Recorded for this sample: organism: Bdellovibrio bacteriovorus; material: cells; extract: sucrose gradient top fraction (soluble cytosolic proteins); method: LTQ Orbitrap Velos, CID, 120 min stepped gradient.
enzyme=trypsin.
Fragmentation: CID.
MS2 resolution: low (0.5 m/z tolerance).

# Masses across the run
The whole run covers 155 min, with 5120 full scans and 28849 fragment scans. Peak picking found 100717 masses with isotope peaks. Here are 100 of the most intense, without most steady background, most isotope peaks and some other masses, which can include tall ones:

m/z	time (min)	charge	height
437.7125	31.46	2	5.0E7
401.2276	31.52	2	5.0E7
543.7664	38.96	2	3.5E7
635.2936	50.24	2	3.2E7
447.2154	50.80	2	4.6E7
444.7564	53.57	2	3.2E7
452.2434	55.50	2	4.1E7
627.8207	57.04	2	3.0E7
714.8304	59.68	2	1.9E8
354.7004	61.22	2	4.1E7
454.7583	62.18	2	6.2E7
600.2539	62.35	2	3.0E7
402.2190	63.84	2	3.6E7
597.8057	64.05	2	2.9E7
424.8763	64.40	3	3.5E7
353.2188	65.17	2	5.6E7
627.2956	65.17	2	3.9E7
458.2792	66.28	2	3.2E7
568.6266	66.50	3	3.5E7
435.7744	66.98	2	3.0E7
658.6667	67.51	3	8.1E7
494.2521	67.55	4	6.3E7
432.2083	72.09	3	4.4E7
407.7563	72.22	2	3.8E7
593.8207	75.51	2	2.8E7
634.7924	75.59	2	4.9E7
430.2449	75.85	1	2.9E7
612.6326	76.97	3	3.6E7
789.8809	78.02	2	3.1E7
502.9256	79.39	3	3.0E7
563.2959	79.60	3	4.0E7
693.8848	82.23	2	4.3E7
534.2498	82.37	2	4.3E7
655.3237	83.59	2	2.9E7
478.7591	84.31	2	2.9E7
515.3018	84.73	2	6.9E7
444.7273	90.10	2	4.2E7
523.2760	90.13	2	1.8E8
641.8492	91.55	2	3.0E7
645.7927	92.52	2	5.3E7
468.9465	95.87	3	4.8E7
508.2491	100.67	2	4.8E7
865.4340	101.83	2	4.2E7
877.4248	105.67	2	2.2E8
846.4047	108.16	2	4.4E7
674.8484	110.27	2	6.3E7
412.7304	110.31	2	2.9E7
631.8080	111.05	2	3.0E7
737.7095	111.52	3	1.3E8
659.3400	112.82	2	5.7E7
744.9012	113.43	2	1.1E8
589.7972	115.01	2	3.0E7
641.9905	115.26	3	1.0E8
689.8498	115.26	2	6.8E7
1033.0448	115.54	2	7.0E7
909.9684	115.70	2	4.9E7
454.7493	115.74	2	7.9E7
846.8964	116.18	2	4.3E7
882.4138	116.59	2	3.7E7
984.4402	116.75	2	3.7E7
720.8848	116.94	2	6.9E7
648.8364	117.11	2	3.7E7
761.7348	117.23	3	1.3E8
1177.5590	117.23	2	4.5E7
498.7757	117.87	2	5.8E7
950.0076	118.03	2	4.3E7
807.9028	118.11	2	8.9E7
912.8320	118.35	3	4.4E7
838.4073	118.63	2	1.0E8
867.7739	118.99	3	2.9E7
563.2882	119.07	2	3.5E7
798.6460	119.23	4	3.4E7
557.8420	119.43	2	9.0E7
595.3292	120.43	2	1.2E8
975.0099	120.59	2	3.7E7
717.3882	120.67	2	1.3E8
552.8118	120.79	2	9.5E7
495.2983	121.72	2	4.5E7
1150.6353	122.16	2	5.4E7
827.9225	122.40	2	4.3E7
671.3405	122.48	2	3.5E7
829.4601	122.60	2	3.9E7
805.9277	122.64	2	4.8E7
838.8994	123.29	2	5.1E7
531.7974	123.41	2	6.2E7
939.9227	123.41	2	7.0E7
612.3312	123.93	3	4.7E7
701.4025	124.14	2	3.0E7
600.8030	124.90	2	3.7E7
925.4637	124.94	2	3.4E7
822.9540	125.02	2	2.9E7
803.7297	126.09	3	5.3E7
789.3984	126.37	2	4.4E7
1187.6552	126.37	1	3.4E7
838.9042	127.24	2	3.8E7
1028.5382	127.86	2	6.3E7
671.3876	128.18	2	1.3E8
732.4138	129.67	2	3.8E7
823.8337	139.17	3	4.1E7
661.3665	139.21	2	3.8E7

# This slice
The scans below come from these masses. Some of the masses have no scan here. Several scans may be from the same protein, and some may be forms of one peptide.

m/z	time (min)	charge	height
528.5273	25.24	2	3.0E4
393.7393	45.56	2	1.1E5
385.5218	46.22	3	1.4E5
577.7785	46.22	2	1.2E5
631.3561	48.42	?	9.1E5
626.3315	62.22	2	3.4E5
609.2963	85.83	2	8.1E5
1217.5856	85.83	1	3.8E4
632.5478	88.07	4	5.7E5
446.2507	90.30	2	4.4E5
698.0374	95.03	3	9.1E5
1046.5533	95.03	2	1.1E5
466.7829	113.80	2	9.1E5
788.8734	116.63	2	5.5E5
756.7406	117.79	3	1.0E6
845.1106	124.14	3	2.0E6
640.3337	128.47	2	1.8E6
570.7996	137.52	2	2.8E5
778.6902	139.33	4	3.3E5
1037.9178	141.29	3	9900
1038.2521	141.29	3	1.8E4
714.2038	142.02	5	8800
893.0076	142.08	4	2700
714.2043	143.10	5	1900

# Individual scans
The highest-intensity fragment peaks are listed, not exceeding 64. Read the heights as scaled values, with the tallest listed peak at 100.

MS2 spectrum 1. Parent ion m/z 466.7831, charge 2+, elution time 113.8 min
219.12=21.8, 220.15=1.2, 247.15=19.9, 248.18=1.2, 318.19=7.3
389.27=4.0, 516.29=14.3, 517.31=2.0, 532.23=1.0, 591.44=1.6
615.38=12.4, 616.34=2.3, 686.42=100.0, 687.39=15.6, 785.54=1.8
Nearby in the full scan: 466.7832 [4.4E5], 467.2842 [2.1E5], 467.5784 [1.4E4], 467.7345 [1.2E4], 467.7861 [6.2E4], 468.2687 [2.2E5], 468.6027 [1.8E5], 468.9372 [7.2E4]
Explained peaks:
  516.29 y4
  615.38 y5 +V
  686.42 y6 +A
  785.54 y7 +V
  247.15 b2 +FV
  318.19 b3 +A
  532.23 b5 +VD
  219.12 a2
  389.27 a4
  517.31 y4 isotope
  616.34 y5 isotope
  687.39 y6 isotope
Ranked matches:
  FVAVDLLR (confidence 99%)

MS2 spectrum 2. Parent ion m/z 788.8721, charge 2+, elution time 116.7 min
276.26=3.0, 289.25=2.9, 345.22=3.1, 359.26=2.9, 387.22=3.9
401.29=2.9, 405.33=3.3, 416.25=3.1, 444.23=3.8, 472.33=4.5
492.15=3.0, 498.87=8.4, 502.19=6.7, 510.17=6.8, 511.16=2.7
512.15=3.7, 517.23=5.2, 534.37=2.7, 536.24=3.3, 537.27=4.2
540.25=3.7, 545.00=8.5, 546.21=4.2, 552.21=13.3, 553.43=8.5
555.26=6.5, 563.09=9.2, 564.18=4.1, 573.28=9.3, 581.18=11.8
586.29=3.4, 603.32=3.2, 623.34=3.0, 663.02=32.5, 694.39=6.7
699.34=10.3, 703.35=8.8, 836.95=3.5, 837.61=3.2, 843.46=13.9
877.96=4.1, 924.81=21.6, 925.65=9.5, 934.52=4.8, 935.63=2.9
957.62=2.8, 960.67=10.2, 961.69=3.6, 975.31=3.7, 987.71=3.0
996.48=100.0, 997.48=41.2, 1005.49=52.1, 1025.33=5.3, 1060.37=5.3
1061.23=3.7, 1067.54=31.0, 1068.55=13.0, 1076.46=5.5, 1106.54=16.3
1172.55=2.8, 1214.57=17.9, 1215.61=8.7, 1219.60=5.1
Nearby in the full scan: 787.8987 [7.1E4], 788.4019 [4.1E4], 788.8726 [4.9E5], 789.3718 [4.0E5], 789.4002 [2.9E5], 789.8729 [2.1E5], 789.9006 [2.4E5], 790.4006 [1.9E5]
Explained peaks:
  276.26 y2 +EK
  552.21 y4 +FE
  699.34 y5 +F
  996.48 y8 +PIS
  498.87 y8++
  1067.54 y9 +A
  1214.57 y10 +M[Oxidation]
  510.17 b4
  581.18 b5 +A
  1025.33 b9
  1172.55 b10 +F
  387.22 y3-H2O
  663.02 y11-H2O++
  345.22 b3-H2O
  492.15 b4-H2O
  563.09 b5-H2O
  511.16 b4 isotope
  997.48 y8 isotope
  1068.55 y9 isotope
  1215.61 y10 isotope
Ranked matches:
  FSQM[Oxidation]APISFFEEK (confidence 99%)

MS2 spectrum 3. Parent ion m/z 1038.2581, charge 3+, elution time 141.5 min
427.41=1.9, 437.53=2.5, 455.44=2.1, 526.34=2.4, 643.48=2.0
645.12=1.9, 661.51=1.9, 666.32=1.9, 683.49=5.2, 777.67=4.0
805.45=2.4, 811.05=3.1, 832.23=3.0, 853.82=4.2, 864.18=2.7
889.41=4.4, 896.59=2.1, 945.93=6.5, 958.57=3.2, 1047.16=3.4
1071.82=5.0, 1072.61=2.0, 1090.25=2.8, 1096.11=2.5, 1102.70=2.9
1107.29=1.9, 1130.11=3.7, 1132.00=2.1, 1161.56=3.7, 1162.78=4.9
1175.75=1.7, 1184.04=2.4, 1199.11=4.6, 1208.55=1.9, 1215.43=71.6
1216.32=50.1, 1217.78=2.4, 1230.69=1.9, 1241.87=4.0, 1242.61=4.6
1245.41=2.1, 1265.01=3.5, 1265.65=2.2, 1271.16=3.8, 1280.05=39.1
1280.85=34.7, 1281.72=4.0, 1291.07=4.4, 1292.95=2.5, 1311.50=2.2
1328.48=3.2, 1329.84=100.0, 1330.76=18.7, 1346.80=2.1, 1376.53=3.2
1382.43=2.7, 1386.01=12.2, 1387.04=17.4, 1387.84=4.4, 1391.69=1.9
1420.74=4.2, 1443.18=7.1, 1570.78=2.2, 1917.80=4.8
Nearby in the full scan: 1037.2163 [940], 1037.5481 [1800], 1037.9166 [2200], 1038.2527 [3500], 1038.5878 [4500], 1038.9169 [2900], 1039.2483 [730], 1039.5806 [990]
Explained peaks:
  945.93 y17++
  1102.70 y20++ +ALE
  1215.43 y22++ +PE
  1280.05 y23++ +E
  1329.84 y24++ +V
  1386.01 y25++ +I
  683.49 b6
Ranked matches:
  EVLIVEPEALELLAQ[Deamidated]EALSDVSHLLRPK (confidence 85%)

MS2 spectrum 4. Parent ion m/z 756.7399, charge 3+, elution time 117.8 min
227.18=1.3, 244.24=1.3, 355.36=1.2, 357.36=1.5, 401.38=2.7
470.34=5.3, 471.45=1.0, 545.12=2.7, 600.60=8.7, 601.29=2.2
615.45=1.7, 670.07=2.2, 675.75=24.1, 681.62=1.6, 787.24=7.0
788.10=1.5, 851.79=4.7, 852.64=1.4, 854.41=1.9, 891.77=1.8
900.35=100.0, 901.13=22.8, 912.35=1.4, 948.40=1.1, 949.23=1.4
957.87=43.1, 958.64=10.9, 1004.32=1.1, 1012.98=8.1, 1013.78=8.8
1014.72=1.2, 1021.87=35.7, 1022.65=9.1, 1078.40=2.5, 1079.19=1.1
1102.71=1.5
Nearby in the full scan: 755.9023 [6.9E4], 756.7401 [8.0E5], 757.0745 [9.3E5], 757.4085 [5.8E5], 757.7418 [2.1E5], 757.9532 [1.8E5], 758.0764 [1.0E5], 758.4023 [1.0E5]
Explained peaks:
  401.38 y3 +LLR
  545.12 y9++
  787.24 y14++
  851.79 y15++ +E
  900.35 y16++ +P
  600.60 y16+++
  957.87 y17++ +D
  1021.87 y18++ +Q
  1078.40 y19++ +L
  470.34 b4
  675.75 y18-H2O+++ or y18-NH3+++
  1012.98 y18-H2O++ or y18-NH3++
  471.45 b4 isotope
Ranked matches:
  ILQDPEASPNDRFVAVDLLR (confidence 99%)

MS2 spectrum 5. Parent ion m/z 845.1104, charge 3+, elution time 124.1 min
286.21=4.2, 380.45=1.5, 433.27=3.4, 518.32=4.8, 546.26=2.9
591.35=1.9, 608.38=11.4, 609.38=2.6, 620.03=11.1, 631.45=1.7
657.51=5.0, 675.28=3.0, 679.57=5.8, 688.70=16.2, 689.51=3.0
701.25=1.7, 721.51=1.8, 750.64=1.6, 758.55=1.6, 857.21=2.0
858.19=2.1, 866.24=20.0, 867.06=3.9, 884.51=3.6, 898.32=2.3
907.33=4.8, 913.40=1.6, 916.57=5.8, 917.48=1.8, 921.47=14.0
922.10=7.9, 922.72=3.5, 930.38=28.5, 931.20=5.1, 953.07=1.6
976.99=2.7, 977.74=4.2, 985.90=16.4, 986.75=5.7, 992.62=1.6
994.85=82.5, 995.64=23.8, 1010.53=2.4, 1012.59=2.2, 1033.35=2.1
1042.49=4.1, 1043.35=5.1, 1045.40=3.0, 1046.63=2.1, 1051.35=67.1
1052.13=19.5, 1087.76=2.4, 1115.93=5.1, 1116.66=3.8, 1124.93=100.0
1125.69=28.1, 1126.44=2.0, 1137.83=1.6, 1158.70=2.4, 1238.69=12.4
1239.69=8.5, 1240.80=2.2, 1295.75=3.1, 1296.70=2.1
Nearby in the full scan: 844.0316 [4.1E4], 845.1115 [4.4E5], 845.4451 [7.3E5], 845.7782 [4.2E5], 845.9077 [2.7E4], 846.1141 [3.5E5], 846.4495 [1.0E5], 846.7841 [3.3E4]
Explained peaks:
  608.38 y5
  884.51 y7 +YL
  1012.59 y8 +Q
  1238.69 y10 +PE
  620.03 y10++
  688.70 y11++ +H
  866.24 y14++ +LEL
  930.38 y15++ +Q
  994.85 y16++ +E
  1051.35 y17++ +L
  1124.93 y18++ +F
  286.21 b3 +DGI
  433.27 b4 +F
  546.26 b5 +L
  675.28 b6 +E
  916.57 b8 +QL
  1045.40 b9 +E
  1158.70 b10 +L
  1295.75 b11 +H
  921.47 y15-NH3++ or y15-H2O++
  985.90 y16-H2O++ or y16-NH3++
  609.38 y5 isotope
  917.48 b8 isotope
  1239.69 y10 isotope
  1296.70 b11 isotope
Ranked matches:
  DGIFLEQLELHPEQYLPNHLK (confidence 99%)

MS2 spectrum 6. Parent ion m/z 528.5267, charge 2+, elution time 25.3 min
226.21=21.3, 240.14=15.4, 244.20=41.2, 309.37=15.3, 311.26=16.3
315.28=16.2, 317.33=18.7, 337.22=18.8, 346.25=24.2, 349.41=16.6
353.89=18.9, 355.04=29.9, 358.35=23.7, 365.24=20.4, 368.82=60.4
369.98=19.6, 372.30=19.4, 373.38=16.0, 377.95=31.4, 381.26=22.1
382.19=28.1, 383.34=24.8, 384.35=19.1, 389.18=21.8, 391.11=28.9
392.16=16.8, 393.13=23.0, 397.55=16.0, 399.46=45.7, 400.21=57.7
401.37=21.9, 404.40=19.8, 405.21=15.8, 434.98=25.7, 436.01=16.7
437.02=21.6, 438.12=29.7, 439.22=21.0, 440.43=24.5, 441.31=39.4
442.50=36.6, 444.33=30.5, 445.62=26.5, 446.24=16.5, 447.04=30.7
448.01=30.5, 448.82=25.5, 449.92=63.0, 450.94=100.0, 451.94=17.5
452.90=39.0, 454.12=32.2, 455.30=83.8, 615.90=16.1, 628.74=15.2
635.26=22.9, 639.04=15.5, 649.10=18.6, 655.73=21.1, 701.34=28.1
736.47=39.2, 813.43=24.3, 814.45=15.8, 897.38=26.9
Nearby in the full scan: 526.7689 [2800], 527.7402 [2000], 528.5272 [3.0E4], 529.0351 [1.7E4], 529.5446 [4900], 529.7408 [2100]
Explained peaks: none made
Ranked matches: no peptide assigned

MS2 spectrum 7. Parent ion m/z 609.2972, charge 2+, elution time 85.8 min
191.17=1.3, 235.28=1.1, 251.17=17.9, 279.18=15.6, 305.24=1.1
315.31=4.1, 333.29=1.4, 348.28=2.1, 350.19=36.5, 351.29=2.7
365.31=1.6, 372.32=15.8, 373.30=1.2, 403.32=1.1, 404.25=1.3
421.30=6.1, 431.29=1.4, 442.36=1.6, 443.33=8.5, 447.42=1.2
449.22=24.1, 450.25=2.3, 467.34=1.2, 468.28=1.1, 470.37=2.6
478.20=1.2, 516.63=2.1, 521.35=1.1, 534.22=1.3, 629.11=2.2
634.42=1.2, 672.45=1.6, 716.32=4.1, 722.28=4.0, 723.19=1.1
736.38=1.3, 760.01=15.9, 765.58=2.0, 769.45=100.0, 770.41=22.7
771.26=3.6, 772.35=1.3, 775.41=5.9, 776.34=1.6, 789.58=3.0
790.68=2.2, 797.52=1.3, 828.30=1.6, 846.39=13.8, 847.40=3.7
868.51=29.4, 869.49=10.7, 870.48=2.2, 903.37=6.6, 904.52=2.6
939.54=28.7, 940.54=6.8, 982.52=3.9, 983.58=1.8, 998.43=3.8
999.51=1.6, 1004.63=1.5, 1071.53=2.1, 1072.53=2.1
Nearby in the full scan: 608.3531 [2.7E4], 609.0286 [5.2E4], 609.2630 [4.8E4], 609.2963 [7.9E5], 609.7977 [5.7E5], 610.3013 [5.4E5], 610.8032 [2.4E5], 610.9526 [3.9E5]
Explained peaks:
  315.31 y3 +PAK
  372.32 y4 +G
  443.33 y5 +A
  769.45 y7 +YY
  868.51 y8 +V
  939.54 y9 +A
  470.37 y9++
  279.18 b2 +DY
  350.19 b3 +A
  449.22 b4 +V
  775.41 b6 +YY
  846.39 b7 +A
  903.37 b8 +G
  1071.53 b10 +PA
  982.52 b9-H2O
  251.17 a2
  421.30 a4
  351.29 b3 isotope
  373.30 y4 isotope
  450.25 b4 isotope
  770.41 y7 isotope
  776.34 b6 isotope
  847.40 b7 isotope
  869.49 y8 isotope
  904.52 b8 isotope
  940.54 y9 isotope
  983.58 b9-H2O isotope
Ranked matches:
  DYAVYYAGPAK (confidence 99%)

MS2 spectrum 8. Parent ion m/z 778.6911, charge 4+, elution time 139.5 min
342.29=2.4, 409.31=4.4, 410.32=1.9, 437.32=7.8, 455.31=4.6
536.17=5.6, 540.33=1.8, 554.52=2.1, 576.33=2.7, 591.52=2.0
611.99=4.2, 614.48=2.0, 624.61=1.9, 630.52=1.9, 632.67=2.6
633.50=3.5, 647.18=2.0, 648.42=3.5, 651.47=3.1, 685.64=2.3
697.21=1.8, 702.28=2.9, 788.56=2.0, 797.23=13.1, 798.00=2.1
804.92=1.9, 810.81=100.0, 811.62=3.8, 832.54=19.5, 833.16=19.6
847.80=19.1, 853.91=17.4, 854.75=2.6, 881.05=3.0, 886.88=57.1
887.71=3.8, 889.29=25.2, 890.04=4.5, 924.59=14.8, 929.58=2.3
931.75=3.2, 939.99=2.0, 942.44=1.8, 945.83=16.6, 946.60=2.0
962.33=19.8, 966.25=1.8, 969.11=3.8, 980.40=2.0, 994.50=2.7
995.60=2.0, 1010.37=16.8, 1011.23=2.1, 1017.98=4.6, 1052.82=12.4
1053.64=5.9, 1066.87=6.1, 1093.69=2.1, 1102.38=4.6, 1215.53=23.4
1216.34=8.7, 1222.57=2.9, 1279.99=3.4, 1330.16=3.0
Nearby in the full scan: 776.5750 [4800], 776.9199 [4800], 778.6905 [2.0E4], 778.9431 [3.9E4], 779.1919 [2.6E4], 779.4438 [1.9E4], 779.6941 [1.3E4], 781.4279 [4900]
Compared with scan 3, this peptide measures about 1.02 Da lighter. The peaks in common include that scan's y17++, y20++, y22++ and y23++.
Explained peaks:
  576.33 y10++
  797.23 y14++
  945.83 y17++ +LLA
  1010.37 y18++ +E
  1066.87 y19++ +L
  1102.38 y20++ +A
  1215.53 y22++ +PE
  810.81 y22+++
  1279.99 y23++ +E
  853.91 y23+++
  886.88 y24+++ +V
  342.29 b3 +EVL
  455.31 b4 +I
  554.52 b5 +V
  980.40 b9
  1093.69 b10 +L
  1222.57 b11 +E
  924.59 b17++
  437.32 b4-H2O
  832.54 y15++ or y7-H2O
  847.80 y23-H2O+++ or y23-NH3+++
  889.29 y16++ or b16++
  962.33 y26+++ or b9-H2O
Ranked matches:
  EVLIVEPEALELLAQEALSDVSHLLRPK (confidence 99%)

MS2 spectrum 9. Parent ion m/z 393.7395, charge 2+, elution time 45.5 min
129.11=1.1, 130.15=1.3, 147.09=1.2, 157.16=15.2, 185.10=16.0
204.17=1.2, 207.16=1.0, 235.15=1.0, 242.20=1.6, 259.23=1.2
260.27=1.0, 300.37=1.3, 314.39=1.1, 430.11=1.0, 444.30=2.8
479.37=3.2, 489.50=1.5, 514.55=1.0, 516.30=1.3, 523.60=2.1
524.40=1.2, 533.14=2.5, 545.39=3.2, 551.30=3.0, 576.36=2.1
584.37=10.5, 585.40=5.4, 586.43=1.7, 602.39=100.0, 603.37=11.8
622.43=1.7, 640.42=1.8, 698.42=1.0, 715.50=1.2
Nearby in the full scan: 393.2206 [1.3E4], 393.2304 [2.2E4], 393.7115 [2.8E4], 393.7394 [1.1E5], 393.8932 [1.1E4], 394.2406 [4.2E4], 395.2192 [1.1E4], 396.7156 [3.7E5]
Explained peaks:
  444.30 y4
  545.39 y5 +T
  602.39 y6 +G
  185.10 b2 +AL
  584.37 y6-H2O
  157.16 a2
  603.37 y6 isotope
Ranked matches:
  ALGTSPIK (confidence 99%)

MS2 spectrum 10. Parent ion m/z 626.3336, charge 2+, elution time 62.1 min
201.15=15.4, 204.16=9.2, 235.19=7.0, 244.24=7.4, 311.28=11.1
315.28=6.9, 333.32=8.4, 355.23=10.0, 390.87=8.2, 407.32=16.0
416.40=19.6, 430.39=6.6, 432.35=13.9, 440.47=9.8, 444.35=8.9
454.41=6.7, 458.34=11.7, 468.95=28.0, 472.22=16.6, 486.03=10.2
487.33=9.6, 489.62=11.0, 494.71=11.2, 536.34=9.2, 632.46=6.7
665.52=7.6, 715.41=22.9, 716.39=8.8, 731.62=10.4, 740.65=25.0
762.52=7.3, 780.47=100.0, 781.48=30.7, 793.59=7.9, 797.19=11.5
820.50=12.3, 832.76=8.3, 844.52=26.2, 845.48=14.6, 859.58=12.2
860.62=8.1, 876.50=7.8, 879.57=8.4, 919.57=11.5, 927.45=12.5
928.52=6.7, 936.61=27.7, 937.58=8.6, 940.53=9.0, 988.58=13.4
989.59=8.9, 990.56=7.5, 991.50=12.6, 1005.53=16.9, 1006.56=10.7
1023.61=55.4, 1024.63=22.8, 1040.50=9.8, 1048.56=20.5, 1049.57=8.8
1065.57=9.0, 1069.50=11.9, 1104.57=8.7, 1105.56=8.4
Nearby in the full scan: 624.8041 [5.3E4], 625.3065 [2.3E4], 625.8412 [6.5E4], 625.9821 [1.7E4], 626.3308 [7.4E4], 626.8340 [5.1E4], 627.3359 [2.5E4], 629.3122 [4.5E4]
Explained peaks:
  780.47 y6
  390.87 y6++
  879.57 y7 +V
  440.47 y7++
  936.61 y8 +G
  468.95 y8++
  201.15 b2 +SL
  472.22 b5 +DGV
  244.24 y2-H2O
  762.52 y6-H2O
  355.23 b4-H2O
  454.41 b5-H2O
  859.58 b8-H2O
  781.48 y6 isotope
  860.62 b8-H2O isotope
  937.58 y8 isotope
Ranked matches:
  SLDGVYKNLDK (confidence 95%)

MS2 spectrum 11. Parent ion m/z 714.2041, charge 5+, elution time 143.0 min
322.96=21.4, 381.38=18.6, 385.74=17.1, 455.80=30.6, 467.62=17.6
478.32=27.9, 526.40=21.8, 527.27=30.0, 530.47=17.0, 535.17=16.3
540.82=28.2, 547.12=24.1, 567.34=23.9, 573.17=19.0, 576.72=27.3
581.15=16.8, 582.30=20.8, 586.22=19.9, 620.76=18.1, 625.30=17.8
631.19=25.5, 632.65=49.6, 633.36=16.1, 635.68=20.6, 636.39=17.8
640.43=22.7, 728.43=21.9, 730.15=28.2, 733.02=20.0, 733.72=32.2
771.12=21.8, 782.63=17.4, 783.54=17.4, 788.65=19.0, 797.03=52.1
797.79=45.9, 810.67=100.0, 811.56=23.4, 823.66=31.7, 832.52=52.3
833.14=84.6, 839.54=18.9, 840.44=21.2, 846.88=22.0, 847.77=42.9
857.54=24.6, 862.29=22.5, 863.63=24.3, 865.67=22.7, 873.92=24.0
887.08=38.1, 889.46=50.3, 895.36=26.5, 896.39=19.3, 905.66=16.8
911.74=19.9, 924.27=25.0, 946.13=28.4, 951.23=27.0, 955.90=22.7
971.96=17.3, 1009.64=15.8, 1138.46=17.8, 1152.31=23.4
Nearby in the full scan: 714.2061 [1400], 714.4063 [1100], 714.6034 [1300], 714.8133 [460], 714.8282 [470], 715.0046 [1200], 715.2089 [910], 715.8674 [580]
Explained peaks:
  632.65 y11++
  889.46 y16++
  797.03 b7
  1138.46 b10 +IVE
  455.80 b4 or b8++
Ranked matches:
  IGEREVLIVEPEALELLAQEALSDVSHLLRPK (confidence 90%)

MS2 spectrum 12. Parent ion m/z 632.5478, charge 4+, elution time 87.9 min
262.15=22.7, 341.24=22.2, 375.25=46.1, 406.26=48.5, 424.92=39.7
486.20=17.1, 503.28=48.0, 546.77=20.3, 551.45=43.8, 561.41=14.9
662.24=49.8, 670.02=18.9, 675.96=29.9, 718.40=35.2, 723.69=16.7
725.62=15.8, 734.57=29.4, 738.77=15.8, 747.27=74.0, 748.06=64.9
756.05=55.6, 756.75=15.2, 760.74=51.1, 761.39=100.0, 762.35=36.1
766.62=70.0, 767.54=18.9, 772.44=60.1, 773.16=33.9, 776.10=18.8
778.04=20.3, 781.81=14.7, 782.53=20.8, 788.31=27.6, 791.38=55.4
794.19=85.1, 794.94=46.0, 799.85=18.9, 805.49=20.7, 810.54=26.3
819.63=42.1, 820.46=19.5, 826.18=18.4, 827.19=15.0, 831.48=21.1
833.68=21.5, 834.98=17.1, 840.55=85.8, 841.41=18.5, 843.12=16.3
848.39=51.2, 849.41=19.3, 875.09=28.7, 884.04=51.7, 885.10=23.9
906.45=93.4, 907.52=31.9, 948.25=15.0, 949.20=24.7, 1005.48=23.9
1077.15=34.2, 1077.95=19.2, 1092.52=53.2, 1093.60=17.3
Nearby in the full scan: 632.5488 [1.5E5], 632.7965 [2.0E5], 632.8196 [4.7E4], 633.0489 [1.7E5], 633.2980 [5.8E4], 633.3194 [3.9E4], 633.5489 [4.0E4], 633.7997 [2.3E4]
Explained peaks: none made
Ranked matches: no confident match

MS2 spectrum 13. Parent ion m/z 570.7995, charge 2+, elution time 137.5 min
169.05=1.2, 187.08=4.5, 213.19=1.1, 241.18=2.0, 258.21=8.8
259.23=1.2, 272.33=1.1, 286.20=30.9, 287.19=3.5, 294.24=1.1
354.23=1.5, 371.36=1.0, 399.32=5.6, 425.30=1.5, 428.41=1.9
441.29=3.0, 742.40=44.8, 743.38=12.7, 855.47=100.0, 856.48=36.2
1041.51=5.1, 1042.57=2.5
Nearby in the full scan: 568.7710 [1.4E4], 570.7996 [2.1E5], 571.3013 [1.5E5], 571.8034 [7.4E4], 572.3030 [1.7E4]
Explained peaks:
  294.24 y2 +FK
  441.29 y3 +F
  742.40 y5 +WD
  855.47 y6 +I
  1041.51 y7 +W
  286.20 b2 +VW
  399.32 b3 +I
  258.21 a2
  743.38 y5 isotope
  856.48 y6 isotope
  1042.57 y7 isotope
Ranked matches:
  VWIWDFFK (confidence 99%)

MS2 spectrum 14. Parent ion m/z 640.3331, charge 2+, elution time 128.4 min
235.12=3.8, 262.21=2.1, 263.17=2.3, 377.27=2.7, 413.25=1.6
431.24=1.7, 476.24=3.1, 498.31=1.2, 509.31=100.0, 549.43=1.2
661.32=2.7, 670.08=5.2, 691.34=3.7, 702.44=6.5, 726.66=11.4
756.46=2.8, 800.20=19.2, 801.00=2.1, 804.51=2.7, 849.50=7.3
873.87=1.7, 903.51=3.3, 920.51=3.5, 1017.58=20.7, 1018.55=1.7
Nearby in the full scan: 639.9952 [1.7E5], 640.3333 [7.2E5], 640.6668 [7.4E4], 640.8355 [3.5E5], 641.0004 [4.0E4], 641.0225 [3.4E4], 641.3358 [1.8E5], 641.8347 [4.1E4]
Explained peaks:
  262.21 y2 +DK
  377.27 y3 +D
  476.24 y4 +V
  702.44 y6 +II
  849.50 y7 +F
  920.51 y8 +A
  1017.58 y9 +P
  509.31 y9++
  263.17 b2 +DF
  431.24 b4 +PA
  691.34 b6 +FI
  804.51 b7 +I
  1018.55 b9 +VD
  413.25 b4-H2O
  235.12 a2
Ranked matches:
  DFPAFIIVDDK (confidence 99%)

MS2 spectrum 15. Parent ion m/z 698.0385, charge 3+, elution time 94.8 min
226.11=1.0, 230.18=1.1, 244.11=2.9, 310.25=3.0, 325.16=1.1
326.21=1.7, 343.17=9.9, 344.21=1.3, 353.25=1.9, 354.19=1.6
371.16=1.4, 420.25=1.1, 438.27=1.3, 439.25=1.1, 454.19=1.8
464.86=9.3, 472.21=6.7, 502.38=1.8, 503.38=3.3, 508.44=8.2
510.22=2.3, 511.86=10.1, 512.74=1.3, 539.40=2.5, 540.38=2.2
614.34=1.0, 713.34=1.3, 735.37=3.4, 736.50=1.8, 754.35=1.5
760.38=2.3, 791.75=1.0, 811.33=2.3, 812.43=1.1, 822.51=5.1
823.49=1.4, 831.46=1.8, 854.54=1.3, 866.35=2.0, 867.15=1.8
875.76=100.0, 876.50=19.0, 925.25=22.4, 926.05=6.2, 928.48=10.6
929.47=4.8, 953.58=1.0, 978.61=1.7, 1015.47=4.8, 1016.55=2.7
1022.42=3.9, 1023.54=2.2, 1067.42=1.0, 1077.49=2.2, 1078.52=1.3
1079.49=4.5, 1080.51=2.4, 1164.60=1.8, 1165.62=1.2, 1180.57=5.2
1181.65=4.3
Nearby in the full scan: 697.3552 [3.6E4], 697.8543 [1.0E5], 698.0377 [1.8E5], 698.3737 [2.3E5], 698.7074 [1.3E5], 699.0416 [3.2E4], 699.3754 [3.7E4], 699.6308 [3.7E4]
Explained peaks:
  760.38 y6
  928.48 y8 +PA
  464.86 y8++
  1015.47 y9 +S
  508.44 y9++
  875.76 y16++
  925.25 y17++ +V
  244.11 b2 +NE
  343.17 b3 +V
  1077.49 b10
  539.40 b10++
  929.47 y8 isotope
  1016.55 y9 isotope
  1078.52 b10 isotope
Ranked matches:
  NEVPAKPELVSPAYYTSVK (confidence 99%)

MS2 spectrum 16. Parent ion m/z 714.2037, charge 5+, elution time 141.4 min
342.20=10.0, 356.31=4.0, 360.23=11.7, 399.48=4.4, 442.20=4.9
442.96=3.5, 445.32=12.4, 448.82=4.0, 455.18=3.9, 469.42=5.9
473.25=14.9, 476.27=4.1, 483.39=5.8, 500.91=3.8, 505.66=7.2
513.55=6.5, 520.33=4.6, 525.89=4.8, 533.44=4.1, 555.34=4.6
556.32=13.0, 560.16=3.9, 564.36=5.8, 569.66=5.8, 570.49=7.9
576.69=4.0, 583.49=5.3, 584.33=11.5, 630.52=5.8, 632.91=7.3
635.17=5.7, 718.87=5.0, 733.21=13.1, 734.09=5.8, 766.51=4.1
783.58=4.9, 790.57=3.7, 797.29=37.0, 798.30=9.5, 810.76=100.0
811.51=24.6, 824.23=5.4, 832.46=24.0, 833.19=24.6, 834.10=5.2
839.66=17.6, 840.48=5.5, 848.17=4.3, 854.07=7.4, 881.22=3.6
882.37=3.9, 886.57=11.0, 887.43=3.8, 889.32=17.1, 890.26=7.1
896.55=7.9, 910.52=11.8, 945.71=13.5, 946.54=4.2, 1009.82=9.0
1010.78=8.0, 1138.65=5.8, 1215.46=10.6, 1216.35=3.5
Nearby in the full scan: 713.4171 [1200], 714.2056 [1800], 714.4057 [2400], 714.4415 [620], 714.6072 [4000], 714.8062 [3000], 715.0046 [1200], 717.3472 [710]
Against scan 8, this peptide measures about 455.25 Da heavier. Shared peaks include that scan's y17++, y22++, y22+++ and y24+++. Moved by the same mass: that scan's b4 to 910.52 (b8 here).
Explained peaks:
  733.21 y13++
  889.32 y16++ +LAQ
  945.71 y17++ +L
  1215.46 y22++
  810.76 y22+++
  886.57 y24+++ +VE
  910.52 b8
  1138.65 b10 +VE
  839.66 b15++
  797.29 b7 or y14++
  832.46 y7-H2O or y15++
  1009.82 b9 or y18++
Ranked matches:
  IGEREVLIVEPEALELLAQEALSDVSHLLRPK (confidence 90%)

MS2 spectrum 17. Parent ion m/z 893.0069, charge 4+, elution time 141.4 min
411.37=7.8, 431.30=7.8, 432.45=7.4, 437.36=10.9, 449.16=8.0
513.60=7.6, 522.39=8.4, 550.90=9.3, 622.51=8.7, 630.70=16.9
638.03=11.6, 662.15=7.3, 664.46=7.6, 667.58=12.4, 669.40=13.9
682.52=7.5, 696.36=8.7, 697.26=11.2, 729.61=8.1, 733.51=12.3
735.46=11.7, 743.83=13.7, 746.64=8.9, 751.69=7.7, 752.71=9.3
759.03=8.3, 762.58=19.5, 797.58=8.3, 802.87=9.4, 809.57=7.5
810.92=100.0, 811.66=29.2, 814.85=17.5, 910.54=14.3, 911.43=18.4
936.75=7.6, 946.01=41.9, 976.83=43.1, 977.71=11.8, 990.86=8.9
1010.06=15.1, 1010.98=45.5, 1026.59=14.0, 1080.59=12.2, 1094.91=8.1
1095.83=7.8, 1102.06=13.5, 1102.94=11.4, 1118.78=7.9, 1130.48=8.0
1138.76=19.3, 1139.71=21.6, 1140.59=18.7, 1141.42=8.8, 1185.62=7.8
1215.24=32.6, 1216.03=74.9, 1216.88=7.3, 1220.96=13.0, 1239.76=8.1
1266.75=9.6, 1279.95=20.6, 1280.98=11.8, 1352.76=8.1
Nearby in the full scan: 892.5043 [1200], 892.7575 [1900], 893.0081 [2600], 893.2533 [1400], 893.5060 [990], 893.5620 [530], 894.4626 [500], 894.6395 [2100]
Explained peaks:
  513.60 y4
  946.01 y17++
  1010.06 y18++ +E
  735.46 y20+++ +AL
  1215.24 y22++ +PE
  810.92 y22+++
  1279.95 y23++ +E
  797.58 b7
  910.54 b8 +I
  1138.76 b10 +VE
  746.64 y6-NH3
  936.75 y17-H2O++
Ranked matches:
  IGEREVLIVEPEALELLAQEALSDVSHLLRPK at M+2 (confidence 60%)

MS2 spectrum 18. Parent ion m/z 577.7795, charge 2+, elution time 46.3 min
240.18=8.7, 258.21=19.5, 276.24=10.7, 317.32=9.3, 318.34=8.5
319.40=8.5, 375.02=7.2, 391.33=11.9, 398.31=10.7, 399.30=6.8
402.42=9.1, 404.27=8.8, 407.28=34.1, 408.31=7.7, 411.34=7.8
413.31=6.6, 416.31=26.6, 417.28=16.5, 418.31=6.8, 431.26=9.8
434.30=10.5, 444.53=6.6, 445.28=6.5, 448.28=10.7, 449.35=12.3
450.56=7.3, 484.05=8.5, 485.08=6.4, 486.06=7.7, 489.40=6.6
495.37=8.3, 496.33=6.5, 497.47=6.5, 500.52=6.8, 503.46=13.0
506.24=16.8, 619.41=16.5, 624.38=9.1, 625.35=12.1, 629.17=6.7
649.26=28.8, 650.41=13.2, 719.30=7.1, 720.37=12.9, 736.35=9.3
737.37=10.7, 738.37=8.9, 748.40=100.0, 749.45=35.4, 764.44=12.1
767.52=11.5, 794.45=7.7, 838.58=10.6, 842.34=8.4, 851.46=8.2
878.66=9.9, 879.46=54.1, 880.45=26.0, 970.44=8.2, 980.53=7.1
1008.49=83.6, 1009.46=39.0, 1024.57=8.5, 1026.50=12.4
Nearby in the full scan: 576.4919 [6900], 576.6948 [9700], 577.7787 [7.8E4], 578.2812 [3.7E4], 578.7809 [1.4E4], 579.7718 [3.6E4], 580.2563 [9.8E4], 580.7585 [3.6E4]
Explained peaks:
  276.24 y2 +EK
  407.28 y3 +M
  649.26 y5 +LE
  764.44 y6 +D
  391.33 b3 +AYR
  506.24 b4 +D
  619.41 b5 +L
  748.40 b6 +E
  879.46 b7 +M
  1008.49 b8 +E
  258.21 y2-H2O
  489.40 b4-NH3
  851.46 a7
  980.53 a8
  408.31 y3 isotope
  650.41 y5 isotope
  749.45 b6 isotope
  880.45 b7 isotope
  1009.46 b8 isotope
Ranked matches:
  AYRDLEMEK (confidence 98%)

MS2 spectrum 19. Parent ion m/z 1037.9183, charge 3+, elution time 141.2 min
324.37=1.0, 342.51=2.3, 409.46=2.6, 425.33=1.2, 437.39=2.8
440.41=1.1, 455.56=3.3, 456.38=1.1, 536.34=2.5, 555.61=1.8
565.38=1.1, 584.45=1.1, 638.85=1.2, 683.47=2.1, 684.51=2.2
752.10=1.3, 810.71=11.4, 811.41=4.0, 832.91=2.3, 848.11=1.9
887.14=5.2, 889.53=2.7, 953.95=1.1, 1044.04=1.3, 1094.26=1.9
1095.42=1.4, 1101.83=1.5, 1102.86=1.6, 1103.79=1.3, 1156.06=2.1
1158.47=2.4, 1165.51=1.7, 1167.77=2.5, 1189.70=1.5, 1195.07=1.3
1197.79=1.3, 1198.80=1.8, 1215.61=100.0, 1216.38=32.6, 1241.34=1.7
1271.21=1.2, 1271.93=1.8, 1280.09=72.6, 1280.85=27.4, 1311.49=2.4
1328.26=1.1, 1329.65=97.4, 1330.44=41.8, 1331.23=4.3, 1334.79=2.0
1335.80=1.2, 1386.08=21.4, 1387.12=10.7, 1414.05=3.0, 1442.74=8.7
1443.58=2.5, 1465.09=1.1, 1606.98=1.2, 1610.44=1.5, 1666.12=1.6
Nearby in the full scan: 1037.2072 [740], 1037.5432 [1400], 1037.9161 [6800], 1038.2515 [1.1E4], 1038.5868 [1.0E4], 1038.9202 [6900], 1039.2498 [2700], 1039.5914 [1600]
Same neutral mass as scan 8, in a different charge state, but 2 min later. Shared peaks include scan 8's y22++, y22+++ and y23++.
Explained peaks:
  832.91 y15++
  1215.61 y22++
  810.71 y22+++
  1280.09 y23++ +E
  1329.65 y24++ +V
  1386.08 y25++ +I
  1442.74 y26++ +L
  683.47 b6
  437.39 b4-H2O
  536.34 b5-H2O
Ranked matches:
  EVLIVEPEALELLAQEALSDVSHLLRPK (confidence 90%)

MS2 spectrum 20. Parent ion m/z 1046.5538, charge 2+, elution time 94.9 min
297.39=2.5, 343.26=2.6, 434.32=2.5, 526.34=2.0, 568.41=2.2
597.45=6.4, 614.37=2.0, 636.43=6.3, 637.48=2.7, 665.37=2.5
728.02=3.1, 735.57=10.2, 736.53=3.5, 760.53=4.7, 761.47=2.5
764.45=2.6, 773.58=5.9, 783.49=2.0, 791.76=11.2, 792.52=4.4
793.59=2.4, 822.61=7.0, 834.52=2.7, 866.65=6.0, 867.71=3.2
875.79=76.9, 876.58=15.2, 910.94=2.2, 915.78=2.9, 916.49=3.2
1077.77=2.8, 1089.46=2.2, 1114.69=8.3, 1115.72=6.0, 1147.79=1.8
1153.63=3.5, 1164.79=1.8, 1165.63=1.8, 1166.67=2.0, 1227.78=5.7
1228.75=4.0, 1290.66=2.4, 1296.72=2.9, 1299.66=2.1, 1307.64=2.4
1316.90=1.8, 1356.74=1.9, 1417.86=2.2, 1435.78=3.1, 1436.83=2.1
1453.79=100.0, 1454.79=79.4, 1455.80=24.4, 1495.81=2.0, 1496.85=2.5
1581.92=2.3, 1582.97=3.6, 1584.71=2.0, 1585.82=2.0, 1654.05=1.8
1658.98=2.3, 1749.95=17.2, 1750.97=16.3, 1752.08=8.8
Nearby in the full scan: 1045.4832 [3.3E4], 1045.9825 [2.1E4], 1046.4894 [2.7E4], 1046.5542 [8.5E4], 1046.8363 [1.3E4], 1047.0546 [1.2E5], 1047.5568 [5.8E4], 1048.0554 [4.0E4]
Same neutral mass as scan 15, in a different charge state and at about the same time. The peaks in common include that scan's b3, b10, y6 and y16++.
Explained peaks:
  434.32 y4
  597.45 y5 +Y
  760.53 y6 +Y
  1114.69 y10
  1227.78 y11 +L
  1453.79 y13 +PE
  1581.92 y14 +K
  791.76 y14++
  1749.95 y16 +PA
  875.79 y16++
  343.26 b3 +NEV
  736.53 b7
  1077.77 b10 +ELV
  1164.79 b11 +S
  1495.81 b14 +PAY
  1658.98 b15 +Y
  1435.78 y13-H2O
  1147.79 b11-NH3
  761.47 y6 isotope
  1115.72 y10 isotope
  1228.75 y11 isotope
  1454.79 y13 isotope
  1750.97 y16 isotope
Ranked matches:
  NEVPAKPELVSPAYYTSVK (confidence 99%)

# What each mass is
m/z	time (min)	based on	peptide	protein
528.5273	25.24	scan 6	unknown	-
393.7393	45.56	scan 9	ALGTSPIK	ABC transporter permease (A0A150WP00)
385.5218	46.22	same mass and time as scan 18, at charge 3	AYRDLEMEK	fumB
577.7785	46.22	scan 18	AYRDLEMEK	fumB
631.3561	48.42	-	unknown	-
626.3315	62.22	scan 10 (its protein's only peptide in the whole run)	SLDGVYKNLDK	polA (rests on one peptide)
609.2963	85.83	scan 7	DYAVYYAGPAK	fumB
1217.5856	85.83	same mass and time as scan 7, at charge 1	DYAVYYAGPAK	fumB
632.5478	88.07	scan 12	unknown	-
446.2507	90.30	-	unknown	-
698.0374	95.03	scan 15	NEVPAKPELVSPAYYTSVK	Fibronectin type-III domain-containing protein (Q6MHD9)
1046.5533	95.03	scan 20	NEVPAKPELVSPAYYTSVK	Fibronectin type-III domain-containing protein (Q6MHD9)
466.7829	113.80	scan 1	FVAVDLLR	fumB
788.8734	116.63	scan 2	FSQM[Oxidation]APISFFEEK	fumB
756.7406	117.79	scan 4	ILQDPEASPNDRFVAVDLLR	fumB
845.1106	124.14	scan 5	DGIFLEQLELHPEQYLPNHLK	fumB
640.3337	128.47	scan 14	DFPAFIIVDDK	fumB (or a close relative)
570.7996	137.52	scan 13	VWIWDFFK	nodI
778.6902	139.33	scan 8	EVLIVEPEALELLAQEALSDVSHLLRPK	fumB
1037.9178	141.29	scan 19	EVLIVEPEALELLAQEALSDVSHLLRPK	fumB
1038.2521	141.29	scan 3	EVLIVEPEALELLAQ[Deamidated]EALSDVSHLLRPK	fumB
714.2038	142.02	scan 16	IGEREVLIVEPEALELLAQEALSDVSHLLRPK	fumB
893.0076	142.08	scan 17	IGEREVLIVEPEALELLAQEALSDVSHLLRPK at M+2 (uncertain)	fumB, if the peptide is right
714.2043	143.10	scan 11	IGEREVLIVEPEALELLAQEALSDVSHLLRPK	fumB

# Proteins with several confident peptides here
- Scans 1, 2, 3, 4, 5, 7, 8, 11, 14, 16, 18 and 19: 9 peptides of Fumarate hydratase class I (fumB, Q6ML67). These scans cover residues 104-135, 143-162, 216-228, 336-344, 401-421, 485-495 and 589-599 of its 611 residues. 1 of the peptides could also come from a close relative. Scan 17 may belong here too.